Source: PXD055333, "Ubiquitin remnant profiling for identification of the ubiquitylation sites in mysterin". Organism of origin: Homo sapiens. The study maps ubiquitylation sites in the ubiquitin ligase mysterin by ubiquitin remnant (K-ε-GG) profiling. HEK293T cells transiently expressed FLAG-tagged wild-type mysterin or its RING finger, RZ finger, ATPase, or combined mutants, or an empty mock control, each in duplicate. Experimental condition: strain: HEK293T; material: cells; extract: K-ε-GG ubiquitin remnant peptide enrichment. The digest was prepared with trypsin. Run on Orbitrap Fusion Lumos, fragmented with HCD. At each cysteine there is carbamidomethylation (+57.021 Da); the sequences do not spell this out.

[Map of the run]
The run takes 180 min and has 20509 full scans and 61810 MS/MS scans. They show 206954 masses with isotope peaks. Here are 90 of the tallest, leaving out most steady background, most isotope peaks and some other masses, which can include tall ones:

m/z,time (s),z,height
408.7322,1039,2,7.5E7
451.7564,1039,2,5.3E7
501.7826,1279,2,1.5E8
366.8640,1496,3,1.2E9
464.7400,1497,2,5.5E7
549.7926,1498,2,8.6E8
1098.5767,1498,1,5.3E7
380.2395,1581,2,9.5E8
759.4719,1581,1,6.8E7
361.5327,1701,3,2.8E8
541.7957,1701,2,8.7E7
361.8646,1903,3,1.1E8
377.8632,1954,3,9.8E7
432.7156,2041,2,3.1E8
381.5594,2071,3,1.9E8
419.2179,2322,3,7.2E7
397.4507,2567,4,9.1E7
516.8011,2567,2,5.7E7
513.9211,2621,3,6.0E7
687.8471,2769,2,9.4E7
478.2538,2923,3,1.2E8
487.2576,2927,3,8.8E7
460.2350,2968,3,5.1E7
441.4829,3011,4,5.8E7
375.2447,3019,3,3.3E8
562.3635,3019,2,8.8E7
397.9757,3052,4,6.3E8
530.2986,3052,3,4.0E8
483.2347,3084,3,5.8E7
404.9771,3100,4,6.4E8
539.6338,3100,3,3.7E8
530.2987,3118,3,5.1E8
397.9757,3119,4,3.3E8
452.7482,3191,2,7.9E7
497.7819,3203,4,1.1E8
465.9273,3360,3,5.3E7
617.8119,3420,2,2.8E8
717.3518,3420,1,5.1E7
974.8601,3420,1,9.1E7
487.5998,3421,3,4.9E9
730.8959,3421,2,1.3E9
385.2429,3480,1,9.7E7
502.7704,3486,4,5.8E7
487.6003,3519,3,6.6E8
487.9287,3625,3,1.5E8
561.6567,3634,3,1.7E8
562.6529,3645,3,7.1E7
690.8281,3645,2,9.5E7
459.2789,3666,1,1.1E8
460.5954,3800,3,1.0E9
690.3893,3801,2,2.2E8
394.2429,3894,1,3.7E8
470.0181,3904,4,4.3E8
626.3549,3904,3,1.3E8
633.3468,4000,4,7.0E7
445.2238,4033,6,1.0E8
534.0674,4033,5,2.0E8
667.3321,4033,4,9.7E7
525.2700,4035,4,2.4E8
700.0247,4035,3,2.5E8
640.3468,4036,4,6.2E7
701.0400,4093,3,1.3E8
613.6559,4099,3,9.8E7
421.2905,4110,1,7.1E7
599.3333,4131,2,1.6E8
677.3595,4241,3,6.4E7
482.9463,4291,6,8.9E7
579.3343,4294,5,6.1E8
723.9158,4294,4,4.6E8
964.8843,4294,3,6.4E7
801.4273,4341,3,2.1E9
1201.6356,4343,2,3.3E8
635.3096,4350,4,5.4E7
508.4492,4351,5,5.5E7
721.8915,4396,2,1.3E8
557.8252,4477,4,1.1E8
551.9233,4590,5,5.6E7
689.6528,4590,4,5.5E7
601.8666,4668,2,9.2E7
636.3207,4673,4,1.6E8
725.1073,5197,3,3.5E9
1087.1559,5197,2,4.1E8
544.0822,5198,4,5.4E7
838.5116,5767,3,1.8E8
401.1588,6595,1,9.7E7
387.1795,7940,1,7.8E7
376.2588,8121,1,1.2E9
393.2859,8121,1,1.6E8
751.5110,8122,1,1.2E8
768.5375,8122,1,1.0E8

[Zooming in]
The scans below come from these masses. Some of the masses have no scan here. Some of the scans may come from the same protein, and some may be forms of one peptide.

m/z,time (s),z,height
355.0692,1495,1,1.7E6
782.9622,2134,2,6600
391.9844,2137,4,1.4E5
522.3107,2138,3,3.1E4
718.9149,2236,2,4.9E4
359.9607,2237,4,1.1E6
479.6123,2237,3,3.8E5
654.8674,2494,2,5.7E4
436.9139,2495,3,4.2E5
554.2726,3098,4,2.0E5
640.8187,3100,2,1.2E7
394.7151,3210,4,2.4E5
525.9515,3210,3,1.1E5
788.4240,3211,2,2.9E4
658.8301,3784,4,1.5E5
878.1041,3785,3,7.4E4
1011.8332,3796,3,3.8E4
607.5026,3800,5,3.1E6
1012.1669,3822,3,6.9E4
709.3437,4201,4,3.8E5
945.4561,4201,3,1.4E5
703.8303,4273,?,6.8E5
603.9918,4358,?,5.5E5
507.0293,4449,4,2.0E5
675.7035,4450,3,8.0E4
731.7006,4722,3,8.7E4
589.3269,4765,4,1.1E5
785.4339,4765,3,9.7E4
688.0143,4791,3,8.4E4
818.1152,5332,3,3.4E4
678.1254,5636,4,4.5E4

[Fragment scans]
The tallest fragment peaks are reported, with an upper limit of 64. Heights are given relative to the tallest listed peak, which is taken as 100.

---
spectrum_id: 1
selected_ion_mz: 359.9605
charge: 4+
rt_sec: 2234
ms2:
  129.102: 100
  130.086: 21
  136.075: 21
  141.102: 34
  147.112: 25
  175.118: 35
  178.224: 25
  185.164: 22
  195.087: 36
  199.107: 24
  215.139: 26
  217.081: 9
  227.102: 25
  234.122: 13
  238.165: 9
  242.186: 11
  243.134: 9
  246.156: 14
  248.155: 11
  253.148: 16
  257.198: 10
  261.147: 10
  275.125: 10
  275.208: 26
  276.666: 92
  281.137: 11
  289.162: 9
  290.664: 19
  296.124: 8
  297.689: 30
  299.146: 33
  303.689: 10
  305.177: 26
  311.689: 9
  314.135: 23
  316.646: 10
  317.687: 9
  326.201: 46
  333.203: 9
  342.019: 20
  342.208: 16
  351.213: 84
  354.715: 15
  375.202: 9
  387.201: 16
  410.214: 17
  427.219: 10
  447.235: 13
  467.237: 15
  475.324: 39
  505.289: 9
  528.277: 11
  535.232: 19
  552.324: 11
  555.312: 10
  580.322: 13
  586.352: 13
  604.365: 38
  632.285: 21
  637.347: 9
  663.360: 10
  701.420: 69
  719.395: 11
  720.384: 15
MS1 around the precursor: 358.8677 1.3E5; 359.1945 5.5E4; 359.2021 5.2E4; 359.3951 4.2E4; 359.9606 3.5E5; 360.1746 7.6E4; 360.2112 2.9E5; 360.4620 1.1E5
Fragment annotation: 147.112 y1+ +K, 275.208 y2+ +K, 475.324 y4+ +SL, 238.165 y4++, 604.365 y5+ +E, 701.420 y6+ +P, 351.213 y6++, 195.087 b2+ +HG, 637.347 b5+ +SK[+114.0429]L, 129.102 y1-H2O+, 130.086 y1-NH3+, 257.198 y2-H2O+, 586.352 y5-H2O+, 342.208 y6-H2O++, 296.124 PES-H2O internal, 314.135 PES internal, 387.201 GSK[+114.0429] internal, 427.219 PESL internal, 555.312 PESLK internal
Match: HGSK[+114.0429]LVPESLKK (near certain)
From: Spartin (SPART, Q8N0X7)

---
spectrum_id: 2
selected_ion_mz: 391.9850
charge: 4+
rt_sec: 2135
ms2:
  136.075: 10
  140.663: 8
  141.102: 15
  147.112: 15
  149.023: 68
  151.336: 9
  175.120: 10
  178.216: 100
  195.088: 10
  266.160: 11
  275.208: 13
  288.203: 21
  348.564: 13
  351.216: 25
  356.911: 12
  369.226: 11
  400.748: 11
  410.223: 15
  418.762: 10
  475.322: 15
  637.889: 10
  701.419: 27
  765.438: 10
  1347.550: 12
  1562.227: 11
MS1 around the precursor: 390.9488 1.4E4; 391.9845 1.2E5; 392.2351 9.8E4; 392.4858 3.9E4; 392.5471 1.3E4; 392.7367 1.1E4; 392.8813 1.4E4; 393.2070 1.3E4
Compared with scan 1, the neutral mass is about 128.10 Da heavier. The peaks in common include scan 1's y1+, y2+, y4+, y6+ and y6++. Moved by the same mass: that scan's b5+ to 765.438 (b6+ here).
Fragment annotation: 147.112 y1+ +K, 275.208 y2+ +K, 475.322 y4+ +SL, 701.419 y6+ +PE, 351.216 y6++, 400.748 y7++ +V, 266.160 b2+ +KH, 765.438 b6+
Match: KHGSK[+114.0429]LVPESLKK (very likely)
From: Spartin (SPART, Q8N0X7)

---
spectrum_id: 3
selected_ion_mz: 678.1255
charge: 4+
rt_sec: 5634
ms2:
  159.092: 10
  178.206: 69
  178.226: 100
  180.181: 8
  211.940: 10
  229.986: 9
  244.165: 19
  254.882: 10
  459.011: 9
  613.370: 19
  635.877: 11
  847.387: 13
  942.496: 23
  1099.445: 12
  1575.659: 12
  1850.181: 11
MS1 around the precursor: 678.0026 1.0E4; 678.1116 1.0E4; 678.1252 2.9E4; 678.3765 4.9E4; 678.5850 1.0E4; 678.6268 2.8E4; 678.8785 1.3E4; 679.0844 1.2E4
Fragment annotation: 244.165 y2+ +PK, 942.496 y8+, 613.370 b5+
Match: TRLEILEK[+114.0429]GLATSLQNDLQEVPK (toss-up)
From: Spartin (SPART, Q8N0X7), if the peptide is right

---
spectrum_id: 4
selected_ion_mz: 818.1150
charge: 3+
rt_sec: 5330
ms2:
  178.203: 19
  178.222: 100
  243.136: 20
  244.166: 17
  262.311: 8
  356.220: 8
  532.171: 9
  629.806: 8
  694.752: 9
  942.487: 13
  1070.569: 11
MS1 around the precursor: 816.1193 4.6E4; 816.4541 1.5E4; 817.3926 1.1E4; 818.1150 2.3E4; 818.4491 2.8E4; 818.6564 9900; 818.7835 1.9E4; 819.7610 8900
Fragment annotation: 244.166 y2+ +PK, 942.487 y8+, 243.136 b2+ +LE, 356.220 b3+ +I
Match: LEILEK[+114.0429]GLATSLQNDLQEVPK (toss-up)
From: Spartin (SPART, Q8N0X7), if the peptide is right

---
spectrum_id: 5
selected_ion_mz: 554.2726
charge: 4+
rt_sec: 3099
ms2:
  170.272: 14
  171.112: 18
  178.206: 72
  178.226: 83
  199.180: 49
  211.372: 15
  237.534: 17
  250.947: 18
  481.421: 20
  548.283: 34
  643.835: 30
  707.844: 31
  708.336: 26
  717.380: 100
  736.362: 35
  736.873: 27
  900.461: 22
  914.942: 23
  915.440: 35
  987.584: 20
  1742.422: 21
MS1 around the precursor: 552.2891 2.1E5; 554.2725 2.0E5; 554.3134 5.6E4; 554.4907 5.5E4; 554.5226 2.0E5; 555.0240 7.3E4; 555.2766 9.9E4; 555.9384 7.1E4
Fragment annotation: 915.440 y7+, 643.835 y9++ +K[+114.0429]E, 707.844 y10++ +Q, 736.362 y11++ +G, 914.942 y14++ +DEL, 171.112 b2+ +GL
Match: GLNTDELGQK[+114.0429]EEAKNYYK (toss-up); alternatively GLNTDELGQKEEAK[+114.0429]NYYK (toss-up)
The doubt is over which residue is modified.
From: Spartin (SPART, Q8N0X7)

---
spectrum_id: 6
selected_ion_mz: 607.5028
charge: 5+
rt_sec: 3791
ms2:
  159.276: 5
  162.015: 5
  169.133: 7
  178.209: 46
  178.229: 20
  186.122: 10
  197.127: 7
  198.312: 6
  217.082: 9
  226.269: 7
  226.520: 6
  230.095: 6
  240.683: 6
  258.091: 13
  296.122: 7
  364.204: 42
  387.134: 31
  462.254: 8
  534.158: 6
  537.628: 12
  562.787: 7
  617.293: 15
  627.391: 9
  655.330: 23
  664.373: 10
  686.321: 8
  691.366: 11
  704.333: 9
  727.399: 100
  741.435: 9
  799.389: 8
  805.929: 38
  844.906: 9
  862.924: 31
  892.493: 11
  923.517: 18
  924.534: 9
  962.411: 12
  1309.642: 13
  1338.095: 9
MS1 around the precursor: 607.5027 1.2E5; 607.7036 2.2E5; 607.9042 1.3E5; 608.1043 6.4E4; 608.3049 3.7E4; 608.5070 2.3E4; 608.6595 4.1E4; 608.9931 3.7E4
Fragment annotation: 727.399 y6+, 364.204 y6++, 923.517 y8+ +PV, 1309.642 y11+ +PCE, 655.330 y11++, 691.366 y18+++, 617.293 b5+, 704.333 b6+ +S, 962.411 b8+ +EE, 862.924 b15++, 686.321 b6-H2O+, 169.133 VP-CO internal, 197.127 VP internal, 217.082 DT internal, 230.095 PC-CO internal, 258.091 PC internal, 387.134 PCE internal
Match: AK[+114.0429]DTSSEEVNLSHIVPCEPVPEEKPK (toss-up)
From: Spartin (SPART, Q8N0X7), if the peptide is right

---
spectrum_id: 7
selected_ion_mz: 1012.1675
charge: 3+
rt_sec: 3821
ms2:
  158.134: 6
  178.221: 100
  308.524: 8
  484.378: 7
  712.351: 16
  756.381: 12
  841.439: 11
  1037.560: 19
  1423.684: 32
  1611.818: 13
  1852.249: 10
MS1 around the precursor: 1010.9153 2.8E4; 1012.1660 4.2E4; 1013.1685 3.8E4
Fragment annotation: 841.439 y6+, 1037.560 y8+ +PV, 1423.684 y11+ +PCE, 712.351 y11++
Match: AKDTSSEEVNLSHIVPCEPVPEEK[+114.0429]PK selected as M+1 (toss-up); alternatively AKDTSSEEVNLSHIVPCEPVPEEKPK[+114.0429] selected as M+1 (long shot)
The doubt is over which residue is modified.
From: Spartin (SPART, Q8N0X7), if the peptide is right

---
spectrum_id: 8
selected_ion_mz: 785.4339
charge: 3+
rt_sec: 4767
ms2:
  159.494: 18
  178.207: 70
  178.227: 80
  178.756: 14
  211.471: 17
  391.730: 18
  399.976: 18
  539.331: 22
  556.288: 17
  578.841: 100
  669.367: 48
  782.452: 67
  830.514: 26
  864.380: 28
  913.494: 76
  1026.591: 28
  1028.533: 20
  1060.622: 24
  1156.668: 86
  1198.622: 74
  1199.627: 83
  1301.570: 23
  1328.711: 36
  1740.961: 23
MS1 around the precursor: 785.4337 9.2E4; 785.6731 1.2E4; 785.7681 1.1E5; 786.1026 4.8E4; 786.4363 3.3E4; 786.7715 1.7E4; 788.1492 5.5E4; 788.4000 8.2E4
Fragment annotation: 830.514 y6+, 1156.668 y10+, 578.841 y10++, 1328.711 y12+ +GD, 556.288 b5+, 669.367 b6+ +L, 782.452 b7+ +L, 391.730 b7++, 913.494 b8+ +M, 1026.591 b9+ +L, 1198.622 b11+ +GD, 1199.627 b11+ isotope
Match: RGDINLLMLGDPGTAK[+114.0429]SQLLK (very likely)
From: DNA replication licensing factor MCM5 (MCM5, P33992)

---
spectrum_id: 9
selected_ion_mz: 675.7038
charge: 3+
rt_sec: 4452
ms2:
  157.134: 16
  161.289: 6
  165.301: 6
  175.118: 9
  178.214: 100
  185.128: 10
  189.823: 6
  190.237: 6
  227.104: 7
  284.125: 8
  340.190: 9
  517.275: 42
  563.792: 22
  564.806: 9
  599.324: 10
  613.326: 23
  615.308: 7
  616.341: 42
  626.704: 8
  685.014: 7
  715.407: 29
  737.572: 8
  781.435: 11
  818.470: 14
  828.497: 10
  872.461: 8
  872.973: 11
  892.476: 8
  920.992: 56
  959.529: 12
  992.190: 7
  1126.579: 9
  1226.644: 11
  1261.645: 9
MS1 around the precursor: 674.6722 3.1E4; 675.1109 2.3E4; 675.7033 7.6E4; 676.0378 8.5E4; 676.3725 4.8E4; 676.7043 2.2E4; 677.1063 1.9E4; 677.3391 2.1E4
Fragment annotation: 175.118 y1+ +R, 517.275 y5+, 616.341 y6+ +V, 715.407 y7+ +V, 828.497 y8+ +L, 959.529 y9+ +M, 872.461 y14++, 920.992 y15++ +P, 185.128 b2+ +IA, 157.134 a2+, 227.104 PE internal
Match: IAPELYHK[+114.0429]MLVVGGIDR (near certain)
From: Lysine--tRNA ligase (KARS1, Q15046)

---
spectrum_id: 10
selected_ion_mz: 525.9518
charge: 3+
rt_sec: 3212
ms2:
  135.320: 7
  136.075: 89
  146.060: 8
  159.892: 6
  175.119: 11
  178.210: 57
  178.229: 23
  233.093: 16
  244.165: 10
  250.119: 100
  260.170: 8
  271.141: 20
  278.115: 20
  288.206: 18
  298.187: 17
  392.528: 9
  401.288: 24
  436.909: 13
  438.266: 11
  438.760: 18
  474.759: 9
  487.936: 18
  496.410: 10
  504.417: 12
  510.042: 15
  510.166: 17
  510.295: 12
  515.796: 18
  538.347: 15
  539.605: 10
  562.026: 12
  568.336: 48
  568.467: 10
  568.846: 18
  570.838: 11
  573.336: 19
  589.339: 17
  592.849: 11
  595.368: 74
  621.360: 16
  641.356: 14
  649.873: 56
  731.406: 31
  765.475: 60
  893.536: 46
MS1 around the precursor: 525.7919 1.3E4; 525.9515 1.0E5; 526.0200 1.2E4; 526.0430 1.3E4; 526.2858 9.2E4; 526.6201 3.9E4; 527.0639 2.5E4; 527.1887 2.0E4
Fragment annotation: 175.119 y1+ +R, 288.206 y2+ +L, 401.288 y3+ +L, 538.347 y4+ +H, 595.368 y5+ +G, 298.187 y5++, 765.475 y7+ +GI, 893.536 y8+ +Q, 568.336 y9++ +K[+114.0429], 649.873 y10++ +Y, 731.406 y11++ +Y, 487.936 y11+++, 278.115 b2+ +NY, 438.760 y8-NH3++, 641.356 y10-NH3++, 250.119 a2+, 136.075 imm Y
Match: NYYK[+114.0429]QGIGHLLR (near certain)
From: Spartin (SPART, Q8N0X7)

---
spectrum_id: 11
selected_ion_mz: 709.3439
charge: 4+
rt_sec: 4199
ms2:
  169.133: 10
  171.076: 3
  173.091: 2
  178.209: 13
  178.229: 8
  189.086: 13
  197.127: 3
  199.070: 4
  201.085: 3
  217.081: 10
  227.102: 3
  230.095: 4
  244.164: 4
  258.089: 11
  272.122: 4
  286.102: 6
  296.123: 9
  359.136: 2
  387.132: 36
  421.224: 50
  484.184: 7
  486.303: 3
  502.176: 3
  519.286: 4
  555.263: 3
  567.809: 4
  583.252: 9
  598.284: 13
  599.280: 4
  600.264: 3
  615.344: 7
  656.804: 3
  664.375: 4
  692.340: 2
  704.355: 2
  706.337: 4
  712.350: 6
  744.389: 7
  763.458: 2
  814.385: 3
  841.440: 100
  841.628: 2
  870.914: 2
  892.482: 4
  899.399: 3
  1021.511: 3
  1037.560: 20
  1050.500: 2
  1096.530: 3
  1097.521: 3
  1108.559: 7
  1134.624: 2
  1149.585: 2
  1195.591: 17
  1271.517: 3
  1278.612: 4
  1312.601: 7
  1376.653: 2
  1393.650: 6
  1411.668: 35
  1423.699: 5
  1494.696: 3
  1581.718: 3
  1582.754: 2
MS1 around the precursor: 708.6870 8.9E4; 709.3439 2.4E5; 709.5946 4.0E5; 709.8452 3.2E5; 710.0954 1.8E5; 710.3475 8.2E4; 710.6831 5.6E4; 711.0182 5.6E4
Fragment annotation: 244.164 y2+ +PK, 486.303 y3+ +K[+114.0429], 615.344 y4+ +E, 744.389 y5+ +E, 841.440 y6+ +P, 421.224 y6++, 1037.560 y8+ +PV, 519.286 y8++, 1423.699 y11+ +PCE, 712.350 y11++, 217.081 b2+ +DT, 600.264 b11++, 1312.601 b12+ +I, 656.804 b12++, 1411.668 b13+ +V, 706.337 b13++, 899.399 b16++ +PCE, 1149.585 y9-NH3+, 199.070 b2-H2O+, 286.102 b3-H2O+, 502.176 b5-H2O+, 1393.650 b13-H2O+, 189.086 a2+, 169.133 VP-CO internal, 197.127 VP internal, 227.102 EP internal, 230.095 PC-CO internal, 258.089 PC internal, 387.132 PCE internal, 484.184 PCEP internal, 583.252 PCEPV internal, 598.284 PEEK[+114.0429] internal
Match: DTSSEEVNLSHIVPCEPVPEEK[+114.0429]PK (very likely)
From: Spartin (SPART, Q8N0X7)

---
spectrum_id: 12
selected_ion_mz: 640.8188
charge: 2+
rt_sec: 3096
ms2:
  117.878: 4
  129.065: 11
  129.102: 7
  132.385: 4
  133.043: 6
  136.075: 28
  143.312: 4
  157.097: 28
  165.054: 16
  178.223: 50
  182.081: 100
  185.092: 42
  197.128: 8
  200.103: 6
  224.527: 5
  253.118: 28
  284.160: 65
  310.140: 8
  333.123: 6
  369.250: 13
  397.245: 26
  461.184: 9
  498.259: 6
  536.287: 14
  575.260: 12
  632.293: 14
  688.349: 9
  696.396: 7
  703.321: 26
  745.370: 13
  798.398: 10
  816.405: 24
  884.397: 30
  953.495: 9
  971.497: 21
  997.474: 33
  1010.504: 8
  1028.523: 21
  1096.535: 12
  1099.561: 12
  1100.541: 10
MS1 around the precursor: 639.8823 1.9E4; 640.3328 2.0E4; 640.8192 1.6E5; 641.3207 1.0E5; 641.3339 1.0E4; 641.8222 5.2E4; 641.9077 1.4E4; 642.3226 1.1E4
Fragment annotation: 182.081 y1+ +Y, 253.118 y2+ +A, 310.140 y3+ +G, 884.397 y7+, 997.474 y8+ +L, 1096.535 y9+ +V, 185.092 b2+ +SP, 284.160 b3+ +V, 397.245 b4+ +L, 971.497 b8+, 1028.523 b9+ +G, 1099.561 b10+ +A, 953.495 b8-H2O+, 1010.504 b9-H2O+, 157.097 a2+, 369.250 a4+, 129.065 AG internal, 197.128 PV internal, 200.103 AGA internal, 333.123 CTA internal, 575.260 K[+114.0429]CTA internal, 133.043 imm C(cam), 136.075 imm Y
Match: SPVLK[+114.0429]CTAGAY (near certain)
From: Spartin (SPART, Q8N0X7)

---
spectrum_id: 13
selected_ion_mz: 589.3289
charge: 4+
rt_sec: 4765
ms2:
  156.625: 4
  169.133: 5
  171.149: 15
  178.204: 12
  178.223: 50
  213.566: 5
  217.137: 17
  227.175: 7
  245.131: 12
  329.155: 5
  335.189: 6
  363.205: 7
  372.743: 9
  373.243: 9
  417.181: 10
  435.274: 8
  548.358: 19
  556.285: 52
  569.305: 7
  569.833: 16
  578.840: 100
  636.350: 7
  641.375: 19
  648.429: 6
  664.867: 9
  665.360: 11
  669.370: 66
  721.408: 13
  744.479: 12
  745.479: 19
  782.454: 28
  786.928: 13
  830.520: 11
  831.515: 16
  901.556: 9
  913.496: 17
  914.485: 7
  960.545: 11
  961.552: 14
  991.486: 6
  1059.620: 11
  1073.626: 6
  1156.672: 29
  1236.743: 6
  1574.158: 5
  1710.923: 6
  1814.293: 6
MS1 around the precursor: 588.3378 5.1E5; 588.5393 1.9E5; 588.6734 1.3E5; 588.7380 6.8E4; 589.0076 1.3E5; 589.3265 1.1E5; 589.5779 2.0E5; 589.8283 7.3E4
Same neutral mass as scan 8, in a different charge state and at about the same time. Recurring here: scan 8's b5+, b6+, b7+, b8+, y6+, y10+ and y10++.
Fragment annotation: 830.520 y6+, 901.556 y7+ +A, 1059.620 y9+ +GT, 1156.672 y10+ +P, 578.840 y10++, 636.350 y11++ +D, 664.867 y12++ +G, 721.408 y13++ +L, 786.928 y14++ +M, 329.155 b3+ +RGD, 556.285 b5+ +IN, 669.370 b6+ +L, 335.189 b6++, 782.454 b7+ +L, 913.496 b8+ +M, 569.833 y10-H2O++, 641.375 a6+, 217.137 LM-CO internal, 227.175 LL internal, 245.131 LM internal, 417.181 MLGD internal, 569.305 PGTAK[+114.0429] internal
Match: RGDINLLMLGDPGTAK[+114.0429]SQLLK (likely); alternatively RGDINLLMLGDPGTAKSQLLK[+114.0429] (long shot)
The doubt is over which residue is modified.
From: DNA replication licensing factor MCM5 (MCM5, P33992)

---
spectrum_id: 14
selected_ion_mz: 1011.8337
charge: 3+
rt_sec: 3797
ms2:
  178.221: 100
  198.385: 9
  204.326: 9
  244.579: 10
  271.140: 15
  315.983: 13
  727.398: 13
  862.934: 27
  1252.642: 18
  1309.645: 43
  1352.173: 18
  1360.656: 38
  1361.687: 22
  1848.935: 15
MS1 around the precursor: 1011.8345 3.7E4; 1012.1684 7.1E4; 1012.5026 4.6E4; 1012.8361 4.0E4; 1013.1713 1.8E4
Fragment annotation: 727.398 y6+, 1309.645 y11+, 1360.656 y24++, 862.934 b15++
Match: AK[+114.0429]DTSSEEVNLSHIVPCEPVPEEKPK (toss-up)
From: Spartin (SPART, Q8N0X7), if the peptide is right

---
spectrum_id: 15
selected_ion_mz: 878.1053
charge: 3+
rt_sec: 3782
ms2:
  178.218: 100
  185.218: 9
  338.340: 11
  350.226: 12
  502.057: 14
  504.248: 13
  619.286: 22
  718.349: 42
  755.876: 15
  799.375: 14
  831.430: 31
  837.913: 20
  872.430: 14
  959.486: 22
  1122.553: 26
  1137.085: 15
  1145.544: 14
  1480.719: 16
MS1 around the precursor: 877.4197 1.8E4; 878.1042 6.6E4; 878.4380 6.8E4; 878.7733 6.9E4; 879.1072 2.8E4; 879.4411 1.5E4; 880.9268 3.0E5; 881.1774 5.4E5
Fragment annotation: 504.248 y4+, 619.286 y5+ +D, 718.349 y6+ +V, 831.430 y7+ +I, 959.486 y8+ +Q, 1122.553 y9+ +Y, 755.876 b13++, 872.430 precursor-NH3+++
Match: K[+114.0429]TATQTGHTLLEDYQIVDNSQR (very likely)
From: Spartin (SPART, Q8N0X7)

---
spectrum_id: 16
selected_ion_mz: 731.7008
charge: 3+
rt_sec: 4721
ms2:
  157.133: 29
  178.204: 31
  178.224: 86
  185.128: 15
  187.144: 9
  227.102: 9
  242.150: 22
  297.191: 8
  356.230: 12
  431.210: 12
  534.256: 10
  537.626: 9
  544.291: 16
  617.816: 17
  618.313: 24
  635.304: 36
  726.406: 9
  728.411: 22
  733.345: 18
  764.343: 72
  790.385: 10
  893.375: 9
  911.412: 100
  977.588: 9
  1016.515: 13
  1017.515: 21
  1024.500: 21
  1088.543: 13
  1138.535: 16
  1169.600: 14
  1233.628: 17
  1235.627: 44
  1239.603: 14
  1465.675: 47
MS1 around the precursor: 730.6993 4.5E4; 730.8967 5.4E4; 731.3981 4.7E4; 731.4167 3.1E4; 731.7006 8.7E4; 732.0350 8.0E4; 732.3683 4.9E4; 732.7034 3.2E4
Fragment annotation: 534.256 y4+, 635.304 y5+ +T, 764.343 y6+ +E, 911.412 y7+ +F, 1024.500 y8+ +L, 1138.535 y9+ +N, 1239.603 y10+ +T, 1465.675 y12+ +PE, 733.345 y12++, 185.128 b2+ +AL, 242.150 b3+ +G, 728.411 b6+ +MK[+114.0429]L, 1169.600 b10+, 157.133 a2+, 227.102 PE internal, 356.230 K[+114.0429]L internal, 431.210 GMK[+114.0429] internal, 544.291 LGMK[+114.0429] internal
Match: ALGMK[+114.0429]LPETNLFETEETR (near certain)
From: Lysine--tRNA ligase (KARS1, Q15046)

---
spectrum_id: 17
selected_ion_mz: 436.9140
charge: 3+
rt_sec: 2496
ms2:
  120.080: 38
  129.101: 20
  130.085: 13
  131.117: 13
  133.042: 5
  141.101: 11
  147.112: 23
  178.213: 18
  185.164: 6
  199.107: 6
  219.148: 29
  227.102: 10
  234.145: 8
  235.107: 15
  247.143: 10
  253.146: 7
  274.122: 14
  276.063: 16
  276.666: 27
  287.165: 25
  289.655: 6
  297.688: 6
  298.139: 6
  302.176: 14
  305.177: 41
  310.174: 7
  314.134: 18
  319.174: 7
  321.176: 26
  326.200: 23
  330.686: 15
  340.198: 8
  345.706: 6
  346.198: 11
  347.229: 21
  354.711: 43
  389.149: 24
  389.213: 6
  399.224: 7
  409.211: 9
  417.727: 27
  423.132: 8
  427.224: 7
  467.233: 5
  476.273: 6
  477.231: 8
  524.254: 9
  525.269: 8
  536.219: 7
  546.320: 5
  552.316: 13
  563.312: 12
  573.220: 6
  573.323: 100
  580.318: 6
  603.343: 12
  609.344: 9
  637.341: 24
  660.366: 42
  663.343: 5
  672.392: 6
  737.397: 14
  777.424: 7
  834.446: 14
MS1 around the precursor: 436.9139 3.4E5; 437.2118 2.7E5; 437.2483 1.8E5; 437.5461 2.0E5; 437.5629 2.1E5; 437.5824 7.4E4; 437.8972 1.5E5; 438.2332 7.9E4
Against scan 1, the neutral mass is about 128.09 Da lighter. Shared peaks include scan 1's b5+ and y1+. Moved by the same mass, divided by the ion's charge: that scan's y4+ to 347.229 (y3+ here), y5+ to 476.273 (y4+ here), y6+ to 573.323 (y5+ here), y6++ to 287.165 (y5++ here).
Fragment annotation: 147.112 y1+ +K, 347.229 y3+ +SL, 476.273 y4+ +E, 573.323 y5+ +P, 287.165 y5++, 672.392 y6+ +V, 524.254 b4+, 637.341 b5+ +L, 319.174 b5++, 525.269 b9++, 129.101 y1-H2O+, 130.085 y1-NH3+, 609.344 a5+, 314.134 PES internal
Match: HGSK[+114.0429]LVPESLK (near certain)
From: Spartin (SPART, Q8N0X7)

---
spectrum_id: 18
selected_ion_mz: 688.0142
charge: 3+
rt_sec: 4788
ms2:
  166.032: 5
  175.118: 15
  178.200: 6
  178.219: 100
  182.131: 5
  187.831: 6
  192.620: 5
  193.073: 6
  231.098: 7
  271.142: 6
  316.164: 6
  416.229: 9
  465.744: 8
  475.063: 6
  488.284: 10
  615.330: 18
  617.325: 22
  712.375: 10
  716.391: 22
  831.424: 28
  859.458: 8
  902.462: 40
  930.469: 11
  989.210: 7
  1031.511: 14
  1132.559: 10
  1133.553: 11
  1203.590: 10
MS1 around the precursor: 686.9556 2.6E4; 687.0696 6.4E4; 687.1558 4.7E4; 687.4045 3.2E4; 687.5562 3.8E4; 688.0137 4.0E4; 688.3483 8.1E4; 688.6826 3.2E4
Fragment annotation: 175.118 y1+ +R, 488.284 y4+ +EAL, 617.325 y5+ +E, 716.391 y6+ +V, 831.424 y7+ +D, 902.462 y8+ +A, 1031.511 y9+ +E, 1132.559 y10+ +T, 1203.590 y11+ +A, 615.330 b4+, 712.375 b5+ +P, 859.458 b6+ +F, 930.469 b7+ +A, 465.744 b7++, 231.098 TE internal, 316.164 PFA internal, 1133.553 y10+ isotope
Match: MK[+114.0429]LQPFATEADVEEALR (near certain)
From: DNA replication licensing factor MCM5 (MCM5, P33992)

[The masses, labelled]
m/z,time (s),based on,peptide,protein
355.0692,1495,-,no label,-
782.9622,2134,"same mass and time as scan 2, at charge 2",KHGSK[+114.0429]LVPESLKK,SPART
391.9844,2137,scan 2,KHGSK[+114.0429]LVPESLKK,SPART
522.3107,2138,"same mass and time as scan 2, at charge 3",KHGSK[+114.0429]LVPESLKK,SPART
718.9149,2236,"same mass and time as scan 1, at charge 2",HGSK[+114.0429]LVPESLKK,SPART
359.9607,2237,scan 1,HGSK[+114.0429]LVPESLKK,SPART
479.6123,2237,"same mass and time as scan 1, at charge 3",HGSK[+114.0429]LVPESLKK,SPART
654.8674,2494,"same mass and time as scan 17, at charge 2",HGSK[+114.0429]LVPESLK,SPART
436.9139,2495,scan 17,HGSK[+114.0429]LVPESLK,SPART
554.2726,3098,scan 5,GLNTDELGQK[+114.0429]EEAKNYYK (site uncertain),SPART
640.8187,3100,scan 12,SPVLK[+114.0429]CTAGAY,SPART
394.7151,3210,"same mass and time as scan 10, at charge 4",NYYK[+114.0429]QGIGHLLR,SPART
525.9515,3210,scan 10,NYYK[+114.0429]QGIGHLLR,SPART
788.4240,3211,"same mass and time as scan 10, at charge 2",NYYK[+114.0429]QGIGHLLR,SPART
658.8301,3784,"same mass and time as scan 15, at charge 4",K[+114.0429]TATQTGHTLLEDYQIVDNSQR,SPART
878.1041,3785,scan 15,K[+114.0429]TATQTGHTLLEDYQIVDNSQR,SPART
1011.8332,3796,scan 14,AK[+114.0429]DTSSEEVNLSHIVPCEPVPEEKPK (uncertain),"SPART, if the peptide is right"
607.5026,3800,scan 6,AK[+114.0429]DTSSEEVNLSHIVPCEPVPEEKPK (uncertain),"SPART, if the peptide is right"
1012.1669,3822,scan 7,AKDTSSEEVNLSHIVPCEPVPEEK[+114.0429]PK selected as M+1 (uncertain),"SPART, if the peptide is right"
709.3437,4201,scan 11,DTSSEEVNLSHIVPCEPVPEEK[+114.0429]PK,SPART
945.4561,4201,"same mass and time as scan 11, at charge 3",DTSSEEVNLSHIVPCEPVPEEK[+114.0429]PK,SPART
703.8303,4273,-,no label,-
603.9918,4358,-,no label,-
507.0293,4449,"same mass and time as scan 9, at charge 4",IAPELYHK[+114.0429]MLVVGGIDR,KARS1
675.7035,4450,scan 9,IAPELYHK[+114.0429]MLVVGGIDR,KARS1
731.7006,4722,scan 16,ALGMK[+114.0429]LPETNLFETEETR,KARS1
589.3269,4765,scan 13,RGDINLLMLGDPGTAK[+114.0429]SQLLK (site uncertain),MCM5
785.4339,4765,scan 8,RGDINLLMLGDPGTAK[+114.0429]SQLLK,MCM5
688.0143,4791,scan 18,MK[+114.0429]LQPFATEADVEEALR,MCM5
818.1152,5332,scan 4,LEILEK[+114.0429]GLATSLQNDLQEVPK (uncertain),"SPART, if the peptide is right"
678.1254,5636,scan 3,TRLEILEK[+114.0429]GLATSLQNDLQEVPK (uncertain),"SPART, if the peptide is right"

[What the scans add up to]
- Scans 1, 2, 5, 10, 11, 12, 15 and 17: 8 peptides of Spartin (SPART, Q8N0X7). These scans cover residues 30-55, 283-293, 391-414, 515-527 and 615-636 of its 666 residues. Scans 3, 4, 6, 7 and 14 may belong here too.
- Scans 8, 13 and 18: 2 peptides of DNA replication licensing factor MCM5 (MCM5, P33992). These scans cover residues 372-392 and 626-642 of its 734 residues.
- Scans 9 and 16: 2 peptides of Lysine--tRNA ligase (KARS1, Q15046). These scans cover residues 298-314 and 403-420 of its 597 residues.